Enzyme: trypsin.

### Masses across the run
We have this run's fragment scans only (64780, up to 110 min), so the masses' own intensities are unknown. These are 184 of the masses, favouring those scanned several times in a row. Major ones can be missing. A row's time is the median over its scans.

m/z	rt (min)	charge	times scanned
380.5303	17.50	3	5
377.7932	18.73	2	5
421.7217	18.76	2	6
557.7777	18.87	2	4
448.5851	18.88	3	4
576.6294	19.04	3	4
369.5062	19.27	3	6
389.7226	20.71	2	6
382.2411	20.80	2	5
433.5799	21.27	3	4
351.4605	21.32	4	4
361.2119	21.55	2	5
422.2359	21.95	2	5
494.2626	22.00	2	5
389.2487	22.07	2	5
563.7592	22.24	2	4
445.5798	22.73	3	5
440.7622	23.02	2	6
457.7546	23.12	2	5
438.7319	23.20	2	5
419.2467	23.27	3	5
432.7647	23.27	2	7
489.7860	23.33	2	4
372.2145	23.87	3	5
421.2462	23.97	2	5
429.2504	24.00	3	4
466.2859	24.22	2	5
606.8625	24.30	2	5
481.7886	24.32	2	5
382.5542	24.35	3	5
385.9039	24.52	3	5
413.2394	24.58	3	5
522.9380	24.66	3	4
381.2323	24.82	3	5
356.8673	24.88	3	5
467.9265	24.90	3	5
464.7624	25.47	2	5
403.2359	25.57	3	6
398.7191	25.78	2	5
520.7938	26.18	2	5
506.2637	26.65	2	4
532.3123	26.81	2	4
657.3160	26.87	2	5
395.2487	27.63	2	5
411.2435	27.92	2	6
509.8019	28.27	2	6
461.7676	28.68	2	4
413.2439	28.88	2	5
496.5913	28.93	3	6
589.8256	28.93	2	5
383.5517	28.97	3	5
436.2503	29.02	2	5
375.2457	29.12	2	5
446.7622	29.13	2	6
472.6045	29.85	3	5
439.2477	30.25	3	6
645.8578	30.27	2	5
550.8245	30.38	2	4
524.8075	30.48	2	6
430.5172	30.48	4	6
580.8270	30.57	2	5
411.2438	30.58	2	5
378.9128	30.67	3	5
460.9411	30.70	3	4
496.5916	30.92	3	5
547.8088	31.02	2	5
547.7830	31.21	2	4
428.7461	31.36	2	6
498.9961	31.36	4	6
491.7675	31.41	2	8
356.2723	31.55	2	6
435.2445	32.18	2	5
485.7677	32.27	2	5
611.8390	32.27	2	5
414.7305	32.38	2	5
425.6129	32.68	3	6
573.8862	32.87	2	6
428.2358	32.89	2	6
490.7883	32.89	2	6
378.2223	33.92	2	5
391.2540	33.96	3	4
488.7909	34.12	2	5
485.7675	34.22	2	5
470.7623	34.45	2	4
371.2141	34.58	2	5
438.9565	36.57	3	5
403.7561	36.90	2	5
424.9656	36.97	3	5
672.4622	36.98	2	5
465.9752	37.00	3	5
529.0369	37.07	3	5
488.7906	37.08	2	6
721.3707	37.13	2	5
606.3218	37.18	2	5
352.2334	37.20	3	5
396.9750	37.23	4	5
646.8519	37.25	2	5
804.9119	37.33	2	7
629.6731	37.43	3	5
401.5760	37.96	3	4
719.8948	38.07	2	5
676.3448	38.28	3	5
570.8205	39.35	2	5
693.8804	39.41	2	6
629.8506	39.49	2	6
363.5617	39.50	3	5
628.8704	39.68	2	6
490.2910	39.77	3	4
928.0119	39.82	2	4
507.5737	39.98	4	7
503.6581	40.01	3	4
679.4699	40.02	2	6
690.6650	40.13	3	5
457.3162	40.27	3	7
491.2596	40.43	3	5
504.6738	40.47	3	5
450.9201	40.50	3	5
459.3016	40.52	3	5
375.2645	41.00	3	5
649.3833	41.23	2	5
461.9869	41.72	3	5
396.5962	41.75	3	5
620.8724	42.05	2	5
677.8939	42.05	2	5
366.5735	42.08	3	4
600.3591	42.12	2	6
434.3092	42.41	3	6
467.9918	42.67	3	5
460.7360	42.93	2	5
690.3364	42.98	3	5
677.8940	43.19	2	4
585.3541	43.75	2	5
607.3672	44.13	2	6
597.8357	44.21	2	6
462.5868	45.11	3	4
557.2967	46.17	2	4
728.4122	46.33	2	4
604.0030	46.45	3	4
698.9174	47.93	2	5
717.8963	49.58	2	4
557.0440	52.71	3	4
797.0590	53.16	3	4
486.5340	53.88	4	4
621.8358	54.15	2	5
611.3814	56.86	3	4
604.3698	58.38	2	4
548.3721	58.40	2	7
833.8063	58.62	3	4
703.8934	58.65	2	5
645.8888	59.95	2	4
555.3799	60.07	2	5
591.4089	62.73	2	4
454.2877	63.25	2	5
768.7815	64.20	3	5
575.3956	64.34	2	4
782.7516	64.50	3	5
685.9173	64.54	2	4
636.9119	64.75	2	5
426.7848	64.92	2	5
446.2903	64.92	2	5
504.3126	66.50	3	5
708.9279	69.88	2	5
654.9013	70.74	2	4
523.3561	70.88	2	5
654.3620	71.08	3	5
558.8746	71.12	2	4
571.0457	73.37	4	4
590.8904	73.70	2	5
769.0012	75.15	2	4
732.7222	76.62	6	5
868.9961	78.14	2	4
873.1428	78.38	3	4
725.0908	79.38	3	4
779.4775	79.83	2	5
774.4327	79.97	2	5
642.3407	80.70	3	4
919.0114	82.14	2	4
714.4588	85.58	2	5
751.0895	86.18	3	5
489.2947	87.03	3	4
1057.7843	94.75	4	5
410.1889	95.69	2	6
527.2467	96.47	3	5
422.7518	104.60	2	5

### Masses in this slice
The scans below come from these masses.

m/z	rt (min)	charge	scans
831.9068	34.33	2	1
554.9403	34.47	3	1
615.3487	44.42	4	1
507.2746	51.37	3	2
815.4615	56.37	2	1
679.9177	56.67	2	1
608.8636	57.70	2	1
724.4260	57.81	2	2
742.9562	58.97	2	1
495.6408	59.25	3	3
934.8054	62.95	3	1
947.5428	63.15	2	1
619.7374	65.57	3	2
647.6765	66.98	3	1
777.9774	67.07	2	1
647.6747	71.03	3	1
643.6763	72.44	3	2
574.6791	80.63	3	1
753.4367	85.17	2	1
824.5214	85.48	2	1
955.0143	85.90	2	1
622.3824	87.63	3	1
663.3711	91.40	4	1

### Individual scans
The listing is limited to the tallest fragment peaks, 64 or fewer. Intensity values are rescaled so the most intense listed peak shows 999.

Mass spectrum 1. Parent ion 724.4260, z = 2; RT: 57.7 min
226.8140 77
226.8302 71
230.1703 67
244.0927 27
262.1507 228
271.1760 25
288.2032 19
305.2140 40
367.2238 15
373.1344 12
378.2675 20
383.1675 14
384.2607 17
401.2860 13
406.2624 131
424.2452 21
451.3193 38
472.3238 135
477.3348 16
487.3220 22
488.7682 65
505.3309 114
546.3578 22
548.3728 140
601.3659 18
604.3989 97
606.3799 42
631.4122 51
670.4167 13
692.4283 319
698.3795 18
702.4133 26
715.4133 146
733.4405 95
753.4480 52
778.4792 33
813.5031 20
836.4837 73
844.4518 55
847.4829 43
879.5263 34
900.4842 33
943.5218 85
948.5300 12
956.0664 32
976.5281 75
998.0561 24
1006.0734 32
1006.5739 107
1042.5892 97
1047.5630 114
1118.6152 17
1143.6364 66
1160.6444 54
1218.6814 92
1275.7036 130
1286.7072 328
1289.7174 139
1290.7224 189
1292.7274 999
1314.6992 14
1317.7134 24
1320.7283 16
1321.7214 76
Peak assignments: 288.2032 -> y2, 401.2860 -> y3, 472.3238 -> y4, 601.3659 -> y5, 715.4133 -> y6, 844.4518 -> y7, 943.5218 -> y8, 1042.5892 -> y9, 406.2624 -> b1, 505.3309 -> b2, 604.3989 -> b3, 733.4405 -> b4, 847.4829 -> b5, 976.5281 -> b6, 1047.5630 -> b7, 1160.6444 -> b8, 271.1760 -> y2-NH3, 384.2607 -> y3-NH3, 698.3795 -> y6-NH3, 487.3220 -> b2-H2O, 378.2675 -> a1, 477.3348 -> a2, 948.5300 -> a6, 373.1344 -> int ENE, 305.2140 -> whole tag
Potential peptides:
- [TMTpro]-TVVENEALIR | 99%

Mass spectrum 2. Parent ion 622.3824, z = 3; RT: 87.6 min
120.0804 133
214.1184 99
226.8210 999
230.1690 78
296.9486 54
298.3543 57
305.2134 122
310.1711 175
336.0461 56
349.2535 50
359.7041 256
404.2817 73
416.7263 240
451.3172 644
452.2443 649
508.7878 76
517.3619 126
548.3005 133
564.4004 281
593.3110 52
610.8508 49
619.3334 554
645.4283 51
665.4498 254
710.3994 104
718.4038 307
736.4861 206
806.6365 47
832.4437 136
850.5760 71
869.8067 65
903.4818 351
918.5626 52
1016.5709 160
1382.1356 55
Peak assignments: 451.3172 -> y1, 564.4004 -> y2, 665.4498 -> y3, 736.4861 -> y4, 548.3005 -> b2, 619.3334 -> b3, 718.4038 -> b4, 832.4437 -> b5, 903.4818 -> b6, 1016.5709 -> b7, 214.1184 -> int VN, 305.2134 -> whole tag
Potential peptides:
- [TMTpro]-NEAVNAIIATLK[TMTpro] | 99%

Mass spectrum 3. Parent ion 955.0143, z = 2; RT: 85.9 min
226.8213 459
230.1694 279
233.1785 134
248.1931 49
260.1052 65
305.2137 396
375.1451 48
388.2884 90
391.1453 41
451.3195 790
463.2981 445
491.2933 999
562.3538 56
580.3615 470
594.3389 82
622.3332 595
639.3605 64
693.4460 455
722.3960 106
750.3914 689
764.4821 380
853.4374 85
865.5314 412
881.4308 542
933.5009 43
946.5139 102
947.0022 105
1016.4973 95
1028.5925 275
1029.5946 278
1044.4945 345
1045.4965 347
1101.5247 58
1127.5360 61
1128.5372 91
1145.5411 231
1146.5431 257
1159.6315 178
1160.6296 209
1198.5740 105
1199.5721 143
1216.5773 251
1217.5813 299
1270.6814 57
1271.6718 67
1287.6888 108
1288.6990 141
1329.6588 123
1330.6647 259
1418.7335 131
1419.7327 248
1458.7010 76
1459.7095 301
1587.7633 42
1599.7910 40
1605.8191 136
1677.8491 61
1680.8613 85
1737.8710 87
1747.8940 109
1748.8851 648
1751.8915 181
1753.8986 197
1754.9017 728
Peak assignments: 451.3195 -> y1, 580.3615 -> y2, 693.4460 -> y3, 764.4821 -> y4, 865.5314 -> y5, 1028.5925 -> y6, 1159.6315 -> y7, 1287.6888 -> y8, 1418.7335 -> y9, 491.2933 -> b1, 622.3332 -> b2, 750.3914 -> b3, 881.4308 -> b4, 1044.4945 -> b5, 1145.5411 -> b6, 1216.5773 -> b7, 1329.6588 -> b8, 1458.7010 -> b9, 562.3538 -> y2-H2O, 1127.5360 -> b6-H2O, 1198.5740 -> b7-H2O, 463.2981 -> a1, 594.3389 -> a2, 722.3960 -> a3, 853.4374 -> a4, 1016.4973 -> a5, 260.1052 -> int MQ, 391.1453 -> int MQM, 305.2137 -> whole tag, 1029.5946 -> y6 13C, 1045.4965 -> b5 13C, 1146.5431 -> b6 13C, 1160.6296 -> y7 13C, 1199.5721 -> b7-H2O 13C, 1217.5813 -> b7 13C, 1288.6990 -> y8 13C
Potential peptides:
- [TMTpro]-WMQMYTALEK[TMTpro] | 99%

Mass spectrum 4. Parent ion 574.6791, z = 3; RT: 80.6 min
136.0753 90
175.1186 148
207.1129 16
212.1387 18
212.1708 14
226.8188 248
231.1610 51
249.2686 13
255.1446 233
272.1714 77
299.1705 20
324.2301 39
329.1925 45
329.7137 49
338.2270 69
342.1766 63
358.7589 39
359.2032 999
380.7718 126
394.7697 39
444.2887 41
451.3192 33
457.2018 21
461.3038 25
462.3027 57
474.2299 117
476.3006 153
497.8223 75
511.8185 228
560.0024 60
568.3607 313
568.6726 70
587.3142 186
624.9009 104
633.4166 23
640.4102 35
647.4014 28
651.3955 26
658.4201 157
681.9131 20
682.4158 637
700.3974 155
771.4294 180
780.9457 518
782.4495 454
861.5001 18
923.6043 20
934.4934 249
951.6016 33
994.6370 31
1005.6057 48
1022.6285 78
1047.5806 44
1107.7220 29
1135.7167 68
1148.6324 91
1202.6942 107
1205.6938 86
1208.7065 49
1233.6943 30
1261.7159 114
Peak assignments: 175.1186 -> y1, 272.1714 -> y2, 359.2032 -> y3, 474.2299 -> y4, 587.3142 -> y5, 700.3974 -> y6, 771.4294 -> y7, 934.4934 -> y8, 1047.5806 -> y9, 1148.6324 -> y10, 1261.7159 -> y11, 231.1610 -> b1++, 338.2270 -> b3++, 394.7697 -> b4++, 951.6016 -> b5, 476.3006 -> b5++, 1022.6285 -> b6, 511.8185 -> b6++, 1135.7167 -> b7, 568.3607 -> b7++, 624.9009 -> b8++, 682.4158 -> b9++, 255.1446 -> y2-NH3, 342.1766 -> y3-NH3, 457.2018 -> y4-NH3, 658.4201 -> b3-NH3, 329.7137 -> b3-NH3++, 1005.6057 -> b6-NH3, 923.6043 -> a5, 994.6370 -> a6, 1107.7220 -> a7, 568.6726 -> prec-H2O+++, 136.0753 -> imm(Y)
Potential peptides:
- [TMTpro]-RLTIYALLDSPR | 99%

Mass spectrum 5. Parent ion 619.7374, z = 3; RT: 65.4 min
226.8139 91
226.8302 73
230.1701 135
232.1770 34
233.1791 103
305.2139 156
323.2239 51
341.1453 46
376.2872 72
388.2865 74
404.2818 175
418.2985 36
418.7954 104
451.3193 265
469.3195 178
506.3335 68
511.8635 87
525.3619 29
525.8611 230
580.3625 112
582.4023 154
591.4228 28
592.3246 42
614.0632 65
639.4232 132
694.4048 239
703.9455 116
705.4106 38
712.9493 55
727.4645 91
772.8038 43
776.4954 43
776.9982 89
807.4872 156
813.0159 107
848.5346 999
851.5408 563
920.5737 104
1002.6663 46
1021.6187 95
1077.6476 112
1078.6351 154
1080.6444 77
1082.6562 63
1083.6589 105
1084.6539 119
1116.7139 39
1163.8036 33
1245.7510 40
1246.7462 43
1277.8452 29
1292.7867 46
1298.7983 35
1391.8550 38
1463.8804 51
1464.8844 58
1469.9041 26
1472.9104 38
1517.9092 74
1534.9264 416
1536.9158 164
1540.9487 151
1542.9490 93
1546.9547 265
Peak assignments: 451.3193 -> y1, 580.3625 -> y2, 694.4048 -> y3, 807.4872 -> y4, 920.5737 -> y5, 1021.6187 -> y6, 727.4645 -> y7++, 404.2818 -> b1, 418.7954 -> b2++, 469.3195 -> b3++, 525.8611 -> b4++, 1163.8036 -> b5, 582.4023 -> b5++, 1277.8452 -> b6, 639.4232 -> b6++, 703.9455 -> b7++, 376.2872 -> a1, 614.0632 -> prec-NH3+++, 305.2139 -> whole tag
Potential peptides:
- [TMTpro]-VK[TMTpro]TLLNEK[TMTpro] | 99%

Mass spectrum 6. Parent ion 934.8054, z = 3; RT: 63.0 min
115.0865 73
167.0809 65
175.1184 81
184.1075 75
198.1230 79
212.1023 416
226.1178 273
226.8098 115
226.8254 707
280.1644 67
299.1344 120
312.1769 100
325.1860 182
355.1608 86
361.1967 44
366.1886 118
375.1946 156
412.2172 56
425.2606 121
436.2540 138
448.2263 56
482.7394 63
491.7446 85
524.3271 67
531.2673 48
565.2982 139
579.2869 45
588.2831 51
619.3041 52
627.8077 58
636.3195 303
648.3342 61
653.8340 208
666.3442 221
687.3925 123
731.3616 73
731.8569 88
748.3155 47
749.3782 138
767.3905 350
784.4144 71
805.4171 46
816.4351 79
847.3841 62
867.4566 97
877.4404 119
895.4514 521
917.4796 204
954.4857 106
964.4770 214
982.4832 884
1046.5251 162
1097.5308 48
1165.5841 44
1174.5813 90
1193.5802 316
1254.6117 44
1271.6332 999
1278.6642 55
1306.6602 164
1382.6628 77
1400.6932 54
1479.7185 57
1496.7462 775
Peak assignments: 175.1184 -> y1, 312.1769 -> y2, 425.2606 -> y3, 524.3271 -> y4, 687.3925 -> y5, 816.4351 -> y6, 917.4796 -> y7, 1046.5251 -> y8, 1174.5813 -> y9, 1271.6332 -> y10, 636.3195 -> y10++, 1496.7462 -> y12, 805.4171 -> y13++, 954.4857 -> y16++, 436.2540 -> b1, 565.2982 -> b2, 666.3442 -> b3, 767.3905 -> b4, 895.4514 -> b5, 982.4832 -> b6, 1193.5802 -> b8, 1306.6602 -> b9, 579.2869 -> y9-NH3++, 1254.6117 -> y10-NH3, 627.8077 -> y10-NH3++, 1382.6628 -> y11-NH3, 1479.7185 -> y12-NH3, 648.3342 -> b3-H2O, 749.3782 -> b4-H2O, 877.4404 -> b5-H2O, 964.4770 -> b6-H2O, 867.4566 -> a5, 1165.5841 -> a8, 1278.6642 -> a9, 184.1075 -> int PN-CO, 198.1230 -> int PQ-CO, 212.1023 -> int PN, 226.1178 -> int PQ, 299.1344 -> int SPN, 325.1860 -> int PNL, 355.1608 -> int PQE, 412.2172 -> int SPNL, 748.3155 -> int PQETEY
Potential peptides:
- [TMTpro]-METTQSPNLPQPQETEYVLHR | 99%

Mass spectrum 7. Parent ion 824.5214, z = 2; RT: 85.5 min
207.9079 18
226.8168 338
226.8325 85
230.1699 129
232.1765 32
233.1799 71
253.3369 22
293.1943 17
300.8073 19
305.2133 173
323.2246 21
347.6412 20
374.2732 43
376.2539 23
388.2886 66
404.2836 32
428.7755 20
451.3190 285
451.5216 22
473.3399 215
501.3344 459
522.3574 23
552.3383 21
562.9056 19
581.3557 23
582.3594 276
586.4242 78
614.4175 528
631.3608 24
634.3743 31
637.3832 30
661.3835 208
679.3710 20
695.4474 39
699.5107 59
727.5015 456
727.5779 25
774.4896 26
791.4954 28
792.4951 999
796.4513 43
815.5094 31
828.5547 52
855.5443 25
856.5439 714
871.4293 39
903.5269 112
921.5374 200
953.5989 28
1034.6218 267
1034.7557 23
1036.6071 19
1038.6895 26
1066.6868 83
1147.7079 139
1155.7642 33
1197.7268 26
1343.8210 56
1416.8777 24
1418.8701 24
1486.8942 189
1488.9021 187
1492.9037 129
Peak assignments: 451.3190 -> y1, 582.3594 -> y2, 695.4474 -> y3, 792.4951 -> y4, 921.5374 -> y5, 1034.6218 -> y6, 1147.7079 -> y7, 501.3344 -> b2, 614.4175 -> b3, 727.5015 -> b4, 856.5439 -> b5, 953.5989 -> b6, 1066.6868 -> b7, 1197.7268 -> b8, 774.4896 -> y4-H2O, 903.5269 -> y5-H2O, 374.2732 -> a1, 473.3399 -> a2, 586.4242 -> a3, 699.5107 -> a4, 828.5547 -> a5, 1038.6895 -> a7, 815.5094 -> prec-H2O++, 305.2133 -> whole tag
Potential peptides:
- [TMTpro]-PVLLEPIMK[TMTpro] | 99%

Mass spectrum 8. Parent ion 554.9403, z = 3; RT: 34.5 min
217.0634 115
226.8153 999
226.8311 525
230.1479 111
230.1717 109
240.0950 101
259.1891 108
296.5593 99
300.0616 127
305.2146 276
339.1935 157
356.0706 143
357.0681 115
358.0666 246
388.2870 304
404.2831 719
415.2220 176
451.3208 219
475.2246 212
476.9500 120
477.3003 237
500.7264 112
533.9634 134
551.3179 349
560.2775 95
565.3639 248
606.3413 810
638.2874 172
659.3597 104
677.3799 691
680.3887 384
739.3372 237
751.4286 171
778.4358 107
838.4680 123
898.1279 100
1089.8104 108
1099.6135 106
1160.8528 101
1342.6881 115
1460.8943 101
Peak assignments: 475.2246 -> y4, 638.2874 -> y5, 739.3372 -> y6, 404.2831 -> b1, 551.3179 -> b2, 305.2146 -> whole tag
Potential peptides:
- [TMTpro]-VM[Oxidation]STGQTYNADR | 90%
Probably mixed in: [TMTpro]-ATEAM[Oxidation]SADNK[TMTpro]/3 at m/z 554.63, with 451.3208 -> y1, 477.3003 -> b2, 565.3639 -> y2, 606.3413 -> b3, 677.3799 -> b4, 680.3887 -> y3, 751.4286 -> y4

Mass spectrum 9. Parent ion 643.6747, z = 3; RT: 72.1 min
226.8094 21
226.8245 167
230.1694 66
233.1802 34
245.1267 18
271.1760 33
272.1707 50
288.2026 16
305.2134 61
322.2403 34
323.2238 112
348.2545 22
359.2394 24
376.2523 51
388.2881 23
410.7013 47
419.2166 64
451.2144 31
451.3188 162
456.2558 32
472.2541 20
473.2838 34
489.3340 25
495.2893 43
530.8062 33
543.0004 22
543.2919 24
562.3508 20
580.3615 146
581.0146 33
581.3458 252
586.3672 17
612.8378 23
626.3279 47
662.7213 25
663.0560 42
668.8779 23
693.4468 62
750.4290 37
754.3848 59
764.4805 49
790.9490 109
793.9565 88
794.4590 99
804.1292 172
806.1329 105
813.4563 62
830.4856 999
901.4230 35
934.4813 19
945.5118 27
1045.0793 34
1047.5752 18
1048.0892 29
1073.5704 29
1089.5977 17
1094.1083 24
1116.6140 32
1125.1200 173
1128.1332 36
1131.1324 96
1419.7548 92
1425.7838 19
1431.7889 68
Peak assignments: 451.3188 -> y1, 580.3615 -> y2, 693.4468 -> y3, 764.4805 -> y4, 495.2893 -> b1, 626.3279 -> b2, 754.3848 -> b3, 901.4230 -> b4, 562.3508 -> y2-H2O, 305.2134 -> whole tag
Potential peptides:
- [TMTpro]-W[Trp->Kynurenin]MQM[Oxidation]YTALEK[TMTpro] | 40%

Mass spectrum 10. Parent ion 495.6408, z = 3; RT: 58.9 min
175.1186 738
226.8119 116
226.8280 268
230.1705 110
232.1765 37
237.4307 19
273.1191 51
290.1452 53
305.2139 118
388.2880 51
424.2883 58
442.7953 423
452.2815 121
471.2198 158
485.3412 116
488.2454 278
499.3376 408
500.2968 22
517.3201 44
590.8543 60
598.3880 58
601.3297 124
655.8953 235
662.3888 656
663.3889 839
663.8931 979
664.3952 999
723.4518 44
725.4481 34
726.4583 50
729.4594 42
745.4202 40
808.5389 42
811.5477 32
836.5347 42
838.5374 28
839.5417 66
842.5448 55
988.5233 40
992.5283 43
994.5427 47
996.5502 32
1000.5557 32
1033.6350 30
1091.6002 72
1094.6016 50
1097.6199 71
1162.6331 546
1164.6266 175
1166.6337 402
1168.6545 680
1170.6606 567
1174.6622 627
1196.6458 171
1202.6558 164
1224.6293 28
Peak assignments: 175.1186 -> y1, 290.1452 -> y2, 488.2454 -> y4, 601.3297 -> y5, 1033.6350 -> y6, 517.3201 -> y6++, 452.2815 -> b1, 442.7953 -> b2++, 499.3376 -> b3++, 598.3880 -> b5++, 655.8953 -> b6++, 273.1191 -> y2-NH3, 471.2198 -> y4-NH3, 424.2883 -> a1, 305.2139 -> whole tag
Potential peptides:
- [TMTpro]-FK[TMTpro]LPTDR | 99%

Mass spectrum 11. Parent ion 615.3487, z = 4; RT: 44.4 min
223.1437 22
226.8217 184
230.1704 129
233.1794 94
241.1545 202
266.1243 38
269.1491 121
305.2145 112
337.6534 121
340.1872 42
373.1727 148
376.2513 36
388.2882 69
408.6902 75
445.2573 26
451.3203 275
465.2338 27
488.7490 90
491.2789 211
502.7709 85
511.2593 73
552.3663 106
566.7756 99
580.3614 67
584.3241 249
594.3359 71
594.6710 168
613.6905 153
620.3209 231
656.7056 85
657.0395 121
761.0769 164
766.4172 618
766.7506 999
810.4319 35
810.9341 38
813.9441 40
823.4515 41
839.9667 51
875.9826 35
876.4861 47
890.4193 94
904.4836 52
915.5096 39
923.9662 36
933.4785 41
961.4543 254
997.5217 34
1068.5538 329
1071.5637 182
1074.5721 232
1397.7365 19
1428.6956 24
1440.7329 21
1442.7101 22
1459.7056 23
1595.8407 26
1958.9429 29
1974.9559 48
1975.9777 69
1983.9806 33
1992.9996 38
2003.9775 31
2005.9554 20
Peak assignments: 451.3203 -> y1, 580.3614 -> y2, 823.4515 -> y4, 613.6905 -> y10+++, 656.7056 -> y11+++, 376.2513 -> b1, 491.2789 -> b2, 620.3209 -> b3, 445.2573 -> b5++, 502.7709 -> b6++, 875.9826 -> b10++, 584.3241 -> b10+++, 305.2145 -> whole tag, 657.0395 -> y11+++ 13C, 876.4861 -> b10++ 13C
Potential peptides:
- [TMTpro]-ADELRDQAK[TMTpro]DQEK[TMTpro] | 99%

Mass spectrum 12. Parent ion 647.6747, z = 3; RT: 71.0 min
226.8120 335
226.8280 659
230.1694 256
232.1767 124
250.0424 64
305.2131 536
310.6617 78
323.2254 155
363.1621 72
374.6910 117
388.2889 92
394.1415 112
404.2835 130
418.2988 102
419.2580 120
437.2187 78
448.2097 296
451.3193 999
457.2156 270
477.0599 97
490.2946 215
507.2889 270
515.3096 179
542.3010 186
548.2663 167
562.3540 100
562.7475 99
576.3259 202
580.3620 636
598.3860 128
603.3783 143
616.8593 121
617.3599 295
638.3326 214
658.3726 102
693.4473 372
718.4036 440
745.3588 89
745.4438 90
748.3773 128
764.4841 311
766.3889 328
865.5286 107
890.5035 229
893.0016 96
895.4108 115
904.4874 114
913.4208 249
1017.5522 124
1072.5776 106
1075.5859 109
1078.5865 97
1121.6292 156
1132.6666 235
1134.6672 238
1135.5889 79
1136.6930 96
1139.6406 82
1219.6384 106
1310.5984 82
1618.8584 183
Compared with scan 3, this peptide measures about 31.99 Da heavier. Recurring here: that scan's y1, y2, y3, y4 and y5. Shifted by that mass: scan 3's b4 to 913.4208.
Peak assignments: 451.3193 -> y1, 580.3620 -> y2, 693.4473 -> y3, 764.4841 -> y4, 865.5286 -> y5, 638.3326 -> b2, 766.3889 -> b3, 913.4208 -> b4, 562.3540 -> y2-H2O, 748.3773 -> b3-H2O, 895.4108 -> b4-H2O, 305.2131 -> whole tag
Potential peptides:
- [TMTpro]-WM[Oxidation]QM[Oxidation]YTALEK[TMTpro] | 95%

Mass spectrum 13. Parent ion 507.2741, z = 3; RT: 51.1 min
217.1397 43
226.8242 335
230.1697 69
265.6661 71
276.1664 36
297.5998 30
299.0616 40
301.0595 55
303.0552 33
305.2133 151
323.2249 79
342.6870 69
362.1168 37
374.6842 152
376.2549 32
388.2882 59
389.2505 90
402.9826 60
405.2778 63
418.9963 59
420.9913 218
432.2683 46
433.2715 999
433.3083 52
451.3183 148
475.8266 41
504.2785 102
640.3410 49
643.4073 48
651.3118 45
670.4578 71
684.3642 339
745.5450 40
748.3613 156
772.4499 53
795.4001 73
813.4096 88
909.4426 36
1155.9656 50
Peak assignments: 276.1664 -> y2, 389.2505 -> y3, 504.2785 -> y4, 651.3118 -> y5, 748.3613 -> y6, 374.6842 -> y6++, 433.2715 -> b1, 643.4073 -> b3, 772.4499 -> b4, 684.3642 -> y6-CH4SO, 342.6870 -> y6-CH4SO++, 813.4096 -> y7-CH4SO, 405.2778 -> a1, 305.2133 -> whole tag
Potential peptides:
- [TMTpro]-QPLEPM[Oxidation]DITR | 99%

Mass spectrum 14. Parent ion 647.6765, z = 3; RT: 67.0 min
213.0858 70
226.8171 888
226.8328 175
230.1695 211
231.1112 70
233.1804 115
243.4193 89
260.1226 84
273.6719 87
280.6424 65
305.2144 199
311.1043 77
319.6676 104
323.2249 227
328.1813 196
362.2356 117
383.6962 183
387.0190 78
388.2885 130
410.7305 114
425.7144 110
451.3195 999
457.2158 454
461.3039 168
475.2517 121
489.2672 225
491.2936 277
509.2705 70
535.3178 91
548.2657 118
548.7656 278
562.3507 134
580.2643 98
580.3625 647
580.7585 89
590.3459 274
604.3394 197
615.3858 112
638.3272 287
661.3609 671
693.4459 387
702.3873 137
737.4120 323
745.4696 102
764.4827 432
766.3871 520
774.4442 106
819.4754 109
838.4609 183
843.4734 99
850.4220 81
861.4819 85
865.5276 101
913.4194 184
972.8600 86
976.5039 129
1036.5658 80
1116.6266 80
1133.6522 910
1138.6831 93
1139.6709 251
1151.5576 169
The same precursor as scan 12, but 4 min earlier. Shared peaks include that scan's b2, b3, b4, y1, y2, y3, y4 and y5.
Peak assignments: 451.3195 -> y1, 580.3625 -> y2, 693.4459 -> y3, 764.4827 -> y4, 865.5276 -> y5, 491.2936 -> b1, 638.3272 -> b2, 766.3871 -> b3, 913.4194 -> b4, 562.3507 -> y2-H2O, 702.3873 -> b3-CH4SO, 305.2144 -> whole tag
Potential peptides:
- [TMTpro]-WM[Oxidation]QM[Oxidation]YTALEK[TMTpro] | 99%

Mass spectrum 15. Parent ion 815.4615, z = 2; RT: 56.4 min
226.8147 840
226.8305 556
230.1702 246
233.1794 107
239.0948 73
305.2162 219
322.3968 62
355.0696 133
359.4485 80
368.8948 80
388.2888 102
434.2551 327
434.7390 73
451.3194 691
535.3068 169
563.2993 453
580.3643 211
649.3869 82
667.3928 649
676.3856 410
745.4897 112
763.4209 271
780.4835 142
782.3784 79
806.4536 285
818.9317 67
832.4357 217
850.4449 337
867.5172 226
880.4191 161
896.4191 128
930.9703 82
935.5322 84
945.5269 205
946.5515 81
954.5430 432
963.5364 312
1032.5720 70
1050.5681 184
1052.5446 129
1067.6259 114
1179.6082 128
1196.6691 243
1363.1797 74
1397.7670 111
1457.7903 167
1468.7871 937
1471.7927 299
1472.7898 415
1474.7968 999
Peak assignments: 451.3194 -> y1, 580.3643 -> y2, 667.3928 -> y3, 780.4835 -> y4, 867.5172 -> y5, 954.5430 -> y6, 1067.6259 -> y7, 1196.6691 -> y8, 434.2551 -> b1, 563.2993 -> b2, 676.3856 -> b3, 763.4209 -> b4, 850.4449 -> b5, 963.5364 -> b6, 1050.5681 -> b7, 1179.6082 -> b8, 649.3869 -> y3-H2O, 832.4357 -> b5-H2O, 945.5269 -> b6-H2O, 1032.5720 -> b7-H2O, 535.3068 -> a2, 935.5322 -> a6, 806.4536 -> prec-H2O++, 305.2162 -> whole tag
Potential peptides:
- [TMTpro]-EELSSISEK[TMTpro] | 99%

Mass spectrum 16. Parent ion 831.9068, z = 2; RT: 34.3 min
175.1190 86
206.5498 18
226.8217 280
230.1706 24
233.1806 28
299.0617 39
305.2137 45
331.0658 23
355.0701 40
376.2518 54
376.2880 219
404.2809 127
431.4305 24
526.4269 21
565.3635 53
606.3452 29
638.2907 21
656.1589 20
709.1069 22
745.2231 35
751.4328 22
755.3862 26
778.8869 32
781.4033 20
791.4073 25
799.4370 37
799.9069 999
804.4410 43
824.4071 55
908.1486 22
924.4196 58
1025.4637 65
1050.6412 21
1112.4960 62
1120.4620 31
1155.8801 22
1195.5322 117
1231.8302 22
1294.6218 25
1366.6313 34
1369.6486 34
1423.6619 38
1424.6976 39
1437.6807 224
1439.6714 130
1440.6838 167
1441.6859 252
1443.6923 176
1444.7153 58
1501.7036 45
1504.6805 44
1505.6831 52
Peak assignments: 175.1190 -> y1, 638.2907 -> y5, 924.4196 -> y8, 1025.4637 -> y9, 1112.4960 -> y10, 404.2809 -> b1, 1195.5322 -> y11-CH4SO, 1424.6976 -> b11-CH4SO, 376.2880 -> a1, 799.9069 -> prec-CH4SO++, 305.2137 -> whole tag
Potential peptides:
- [TMTpro]-VM[Oxidation]STGQTYNADR | 99%

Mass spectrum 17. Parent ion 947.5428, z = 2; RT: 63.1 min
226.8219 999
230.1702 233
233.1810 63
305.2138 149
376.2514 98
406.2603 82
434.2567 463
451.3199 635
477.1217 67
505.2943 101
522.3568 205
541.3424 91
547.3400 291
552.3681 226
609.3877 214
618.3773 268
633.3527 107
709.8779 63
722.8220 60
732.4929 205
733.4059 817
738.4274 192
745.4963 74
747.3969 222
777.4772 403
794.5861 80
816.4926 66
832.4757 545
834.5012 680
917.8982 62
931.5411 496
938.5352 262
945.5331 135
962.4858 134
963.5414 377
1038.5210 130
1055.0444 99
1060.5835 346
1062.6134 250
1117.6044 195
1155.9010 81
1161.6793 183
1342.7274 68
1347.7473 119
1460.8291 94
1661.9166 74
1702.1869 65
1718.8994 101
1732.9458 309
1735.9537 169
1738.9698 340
Peak assignments: 451.3199 -> y1, 552.3681 -> y2, 777.4772 -> y4, 834.5012 -> y5, 963.5414 -> y6, 1062.6134 -> y7, 1161.6793 -> y8, 1347.7473 -> y10, 1460.8291 -> y11, 434.2567 -> b1, 547.3400 -> b2, 618.3773 -> b3, 733.4059 -> b4, 832.4757 -> b5, 931.5411 -> b6, 1060.5835 -> b7, 1117.6044 -> b8, 1342.7274 -> b10, 816.4926 -> y5-H2O, 945.5331 -> y6-H2O, 406.2603 -> a1, 938.5352 -> prec-H2O++, 305.2138 -> whole tag
Potential peptides:
- [TMTpro]-EIADVVEGPQTK[TMTpro] | 99%

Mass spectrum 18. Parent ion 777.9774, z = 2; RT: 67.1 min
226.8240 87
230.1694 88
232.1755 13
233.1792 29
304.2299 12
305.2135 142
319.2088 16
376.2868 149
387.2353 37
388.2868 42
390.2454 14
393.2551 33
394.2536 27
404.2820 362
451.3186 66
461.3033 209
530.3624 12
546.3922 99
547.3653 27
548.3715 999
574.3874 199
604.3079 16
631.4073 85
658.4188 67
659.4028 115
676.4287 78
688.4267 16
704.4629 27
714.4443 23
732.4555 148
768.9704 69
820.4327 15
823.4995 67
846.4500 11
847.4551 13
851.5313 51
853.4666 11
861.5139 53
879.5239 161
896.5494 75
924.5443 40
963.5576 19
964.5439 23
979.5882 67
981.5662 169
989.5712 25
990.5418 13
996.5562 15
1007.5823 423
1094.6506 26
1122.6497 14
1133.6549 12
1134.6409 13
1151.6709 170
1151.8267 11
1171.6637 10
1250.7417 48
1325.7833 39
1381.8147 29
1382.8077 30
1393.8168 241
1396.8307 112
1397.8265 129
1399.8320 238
Peak assignments: 451.3186 -> y1, 548.3715 -> y2, 676.4287 -> y3, 823.4995 -> y4, 924.5443 -> y5, 981.5662 -> y6, 1094.6506 -> y7, 1151.6709 -> y8, 404.2820 -> b1, 461.3033 -> b2, 574.3874 -> b3, 631.4073 -> b4, 732.4555 -> b5, 879.5239 -> b6, 1007.5823 -> b7, 530.3624 -> y2-H2O, 658.4188 -> y3-H2O, 659.4028 -> y3-NH3, 963.5576 -> y6-H2O, 964.5439 -> y6-NH3, 1133.6549 -> y8-H2O, 1134.6409 -> y8-NH3, 714.4443 -> b5-H2O, 861.5139 -> b6-H2O, 989.5712 -> b7-H2O, 376.2868 -> a1, 546.3922 -> a3, 704.4629 -> a5, 851.5313 -> a6, 979.5882 -> a7, 768.9704 -> prec-H2O++, 305.2135 -> whole tag
Potential peptides:
- [TMTpro]-VGIGTFQPK[TMTpro] | 99%

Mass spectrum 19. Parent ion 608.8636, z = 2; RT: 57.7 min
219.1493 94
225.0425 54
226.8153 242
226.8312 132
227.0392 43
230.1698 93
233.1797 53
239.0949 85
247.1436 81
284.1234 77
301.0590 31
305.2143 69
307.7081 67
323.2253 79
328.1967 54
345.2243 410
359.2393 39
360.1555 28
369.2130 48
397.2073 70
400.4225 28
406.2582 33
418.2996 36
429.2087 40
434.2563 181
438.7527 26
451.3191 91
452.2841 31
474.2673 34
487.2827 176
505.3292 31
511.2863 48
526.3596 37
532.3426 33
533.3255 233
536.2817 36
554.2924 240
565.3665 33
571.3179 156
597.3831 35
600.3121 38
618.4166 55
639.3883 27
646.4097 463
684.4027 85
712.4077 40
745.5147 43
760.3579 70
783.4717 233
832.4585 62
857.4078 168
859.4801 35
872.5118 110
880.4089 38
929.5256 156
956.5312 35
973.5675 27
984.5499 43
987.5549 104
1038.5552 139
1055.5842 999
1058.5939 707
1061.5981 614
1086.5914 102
Peak assignments: 345.2243 -> y3, 474.2673 -> y4, 571.3179 -> y5, 684.4027 -> y6, 783.4717 -> y7, 434.2563 -> b1, 533.3255 -> b2, 646.4097 -> b3, 872.5118 -> b5, 929.5256 -> b6, 328.1967 -> y3-NH3, 554.2924 -> y5-NH3, 406.2582 -> a1, 505.3292 -> a2, 618.4166 -> a3, 284.1234 -> int PEG, 397.2073 -> int LPEG, 305.2143 -> whole tag
Potential peptides:
- [TMTpro]-EVLPEGIR | 99%

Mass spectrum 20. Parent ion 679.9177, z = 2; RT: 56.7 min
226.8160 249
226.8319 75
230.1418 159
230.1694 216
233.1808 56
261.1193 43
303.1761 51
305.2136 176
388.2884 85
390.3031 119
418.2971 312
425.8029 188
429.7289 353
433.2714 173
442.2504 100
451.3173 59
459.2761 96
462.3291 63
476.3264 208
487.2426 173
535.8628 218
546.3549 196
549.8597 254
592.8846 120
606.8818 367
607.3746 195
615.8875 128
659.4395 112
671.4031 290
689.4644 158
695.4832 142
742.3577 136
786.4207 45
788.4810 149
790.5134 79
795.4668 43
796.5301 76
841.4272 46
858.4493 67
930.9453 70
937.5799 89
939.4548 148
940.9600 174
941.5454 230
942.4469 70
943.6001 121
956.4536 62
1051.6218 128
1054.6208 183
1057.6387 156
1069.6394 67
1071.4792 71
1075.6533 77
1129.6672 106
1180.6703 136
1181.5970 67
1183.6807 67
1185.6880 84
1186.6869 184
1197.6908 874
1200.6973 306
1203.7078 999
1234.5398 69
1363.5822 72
Peak assignments: -
Potential peptides: none found
Seems to contain ions of: [TMTpro]-QLLEYDDVANDQRR/3 at m/z 680.35, with 459.2761 -> y3, 546.3549 -> b2, 659.4395 -> b3, 788.4810 -> b4, 858.4493 -> y7, 1181.5970 -> b7

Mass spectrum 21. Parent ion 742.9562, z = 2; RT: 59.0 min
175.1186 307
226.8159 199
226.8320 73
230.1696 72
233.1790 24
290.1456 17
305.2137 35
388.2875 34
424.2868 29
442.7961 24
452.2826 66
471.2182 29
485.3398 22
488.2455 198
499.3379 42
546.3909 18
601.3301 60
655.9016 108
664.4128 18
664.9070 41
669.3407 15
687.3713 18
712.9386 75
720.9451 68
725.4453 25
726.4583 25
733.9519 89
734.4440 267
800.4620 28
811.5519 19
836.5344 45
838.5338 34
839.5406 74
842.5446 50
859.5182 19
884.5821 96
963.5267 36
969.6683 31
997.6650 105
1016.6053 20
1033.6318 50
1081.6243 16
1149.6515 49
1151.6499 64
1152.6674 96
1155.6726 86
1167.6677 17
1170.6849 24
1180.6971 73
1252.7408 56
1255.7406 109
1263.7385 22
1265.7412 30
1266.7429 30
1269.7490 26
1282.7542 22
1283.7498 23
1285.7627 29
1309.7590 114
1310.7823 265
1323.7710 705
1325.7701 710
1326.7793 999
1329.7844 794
The same neutral mass as scan 10, in a different charge state and at about the same time. The peaks in common include that scan's b1, b6++, y1, y2, y4, y5 and y6.
Peak assignments: 175.1186 -> y1, 290.1456 -> y2, 488.2455 -> y4, 601.3301 -> y5, 1033.6318 -> y6, 452.2826 -> b1, 884.5821 -> b2, 997.6650 -> b3, 655.9016 -> b6++, 471.2182 -> y4-NH3, 1016.6053 -> y6-NH3, 424.2868 -> a1, 969.6683 -> a3, 733.9519 -> prec-H2O++, 734.4440 -> prec-NH3++, 305.2137 -> whole tag
Potential peptides:
- [TMTpro]-FK[TMTpro]LPTDR | 98%

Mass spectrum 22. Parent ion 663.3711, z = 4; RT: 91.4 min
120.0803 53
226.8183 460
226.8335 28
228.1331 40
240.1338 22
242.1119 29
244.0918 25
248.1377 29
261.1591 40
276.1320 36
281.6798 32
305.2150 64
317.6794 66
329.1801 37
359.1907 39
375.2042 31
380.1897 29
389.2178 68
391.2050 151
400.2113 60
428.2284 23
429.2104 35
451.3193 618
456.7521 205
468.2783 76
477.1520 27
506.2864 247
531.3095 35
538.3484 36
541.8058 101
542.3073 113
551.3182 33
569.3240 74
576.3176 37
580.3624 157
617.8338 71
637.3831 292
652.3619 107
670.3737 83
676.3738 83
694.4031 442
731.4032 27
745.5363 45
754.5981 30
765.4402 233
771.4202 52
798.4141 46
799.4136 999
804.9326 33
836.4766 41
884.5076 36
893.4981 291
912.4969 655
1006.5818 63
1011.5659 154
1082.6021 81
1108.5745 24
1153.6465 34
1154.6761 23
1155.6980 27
Peak assignments: 451.3193 -> y1, 580.3624 -> y2, 637.3831 -> y3, 694.4031 -> y4, 765.4402 -> y5, 836.4766 -> y6, 893.4981 -> y7, 1006.5818 -> y8, 1153.6465 -> y9, 468.2783 -> b1, 569.3240 -> b2, 670.3737 -> b3, 799.4136 -> b4, 912.4969 -> b5, 1011.5659 -> b6, 1082.6021 -> b7, 281.6798 -> y2-H2O++, 551.3182 -> b2-H2O, 652.3619 -> b3-H2O, 771.4202 -> a4, 884.5076 -> a5, 228.1331 -> int VQ, 244.0918 -> int GGE, 248.1377 -> int QF-CO, 261.1591 -> int FL, 276.1320 -> int QF, 329.1801 -> int TVQ, 359.1907 -> int VAST, 375.2042 -> int VQF, 389.2178 -> int QFL, 120.0803 -> imm(F), 305.2150 -> whole tag
Potential peptides:
- [TMTpro]-YTTEIVASTVQFLGAAGGEK[TMTpro] | 99%

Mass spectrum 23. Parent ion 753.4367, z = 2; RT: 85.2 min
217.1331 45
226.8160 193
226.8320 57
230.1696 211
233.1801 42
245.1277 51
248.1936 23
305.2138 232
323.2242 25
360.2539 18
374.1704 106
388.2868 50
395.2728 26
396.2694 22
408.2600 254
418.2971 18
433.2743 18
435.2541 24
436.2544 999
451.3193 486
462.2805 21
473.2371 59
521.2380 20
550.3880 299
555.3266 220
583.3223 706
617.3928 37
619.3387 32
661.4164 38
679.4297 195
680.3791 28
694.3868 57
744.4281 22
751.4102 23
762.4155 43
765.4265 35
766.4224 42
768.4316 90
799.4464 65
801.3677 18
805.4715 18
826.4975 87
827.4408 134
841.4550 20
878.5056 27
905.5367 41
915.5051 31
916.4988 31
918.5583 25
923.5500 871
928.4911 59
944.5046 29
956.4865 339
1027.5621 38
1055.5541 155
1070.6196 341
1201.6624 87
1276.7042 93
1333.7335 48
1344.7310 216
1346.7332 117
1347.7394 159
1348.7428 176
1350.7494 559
Peak assignments: 451.3193 -> y1, 550.3880 -> y2, 679.4297 -> y3, 826.4975 -> y4, 923.5500 -> y5, 462.2805 -> y5++, 1070.6196 -> y6, 436.2544 -> b1, 583.3223 -> b2, 680.3791 -> b3, 827.4408 -> b4, 956.4865 -> b5, 1055.5541 -> b6, 661.4164 -> y3-H2O, 905.5367 -> y5-H2O, 408.2600 -> a1, 555.3266 -> a2, 799.4464 -> a4, 928.4911 -> a5, 1027.5621 -> a6, 744.4281 -> prec-H2O++, 217.1331 -> int FP-CO, 245.1277 -> int FP, 374.1704 -> int PFE, 473.2371 -> int PFEV, 521.2380 -> int FPFE, 305.2138 -> whole tag
Potential peptides:
- [TMTpro]-MFPFEVK[TMTpro] | 99%

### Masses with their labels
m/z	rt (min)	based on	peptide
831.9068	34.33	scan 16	[TMTpro]-VM[Oxidation]STGQTYNADR
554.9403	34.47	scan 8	[TMTpro]-VM[Oxidation]STGQTYNADR
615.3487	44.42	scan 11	[TMTpro]-ADELRDQAK[TMTpro]DQEK[TMTpro]
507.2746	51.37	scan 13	[TMTpro]-QPLEPM[Oxidation]DITR
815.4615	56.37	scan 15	[TMTpro]-EELSSISEK[TMTpro]
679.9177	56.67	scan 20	unlabelled
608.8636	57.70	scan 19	[TMTpro]-EVLPEGIR
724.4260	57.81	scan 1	[TMTpro]-TVVENEALIR
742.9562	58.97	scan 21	[TMTpro]-FK[TMTpro]LPTDR
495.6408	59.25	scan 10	[TMTpro]-FK[TMTpro]LPTDR
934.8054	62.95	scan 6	[TMTpro]-METTQSPNLPQPQETEYVLHR
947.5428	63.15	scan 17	[TMTpro]-EIADVVEGPQTK[TMTpro]
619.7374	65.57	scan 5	[TMTpro]-VK[TMTpro]TLLNEK[TMTpro]
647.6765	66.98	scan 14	[TMTpro]-WM[Oxidation]QM[Oxidation]YTALEK[TMTpro]
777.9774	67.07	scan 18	[TMTpro]-VGIGTFQPK[TMTpro]
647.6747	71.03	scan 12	[TMTpro]-WM[Oxidation]QM[Oxidation]YTALEK[TMTpro]
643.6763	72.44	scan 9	[TMTpro]-W[Trp->Kynurenin]MQM[Oxidation]YTALEK[TMTpro] (only a guess)
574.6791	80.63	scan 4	[TMTpro]-RLTIYALLDSPR
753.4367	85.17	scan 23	[TMTpro]-MFPFEVK[TMTpro]
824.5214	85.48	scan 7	[TMTpro]-PVLLEPIMK[TMTpro]
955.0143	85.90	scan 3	[TMTpro]-WMQMYTALEK[TMTpro]
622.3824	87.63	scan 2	[TMTpro]-NEAVNAIIATLK[TMTpro]
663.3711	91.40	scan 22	[TMTpro]-YTTEIVASTVQFLGAAGGEK[TMTpro]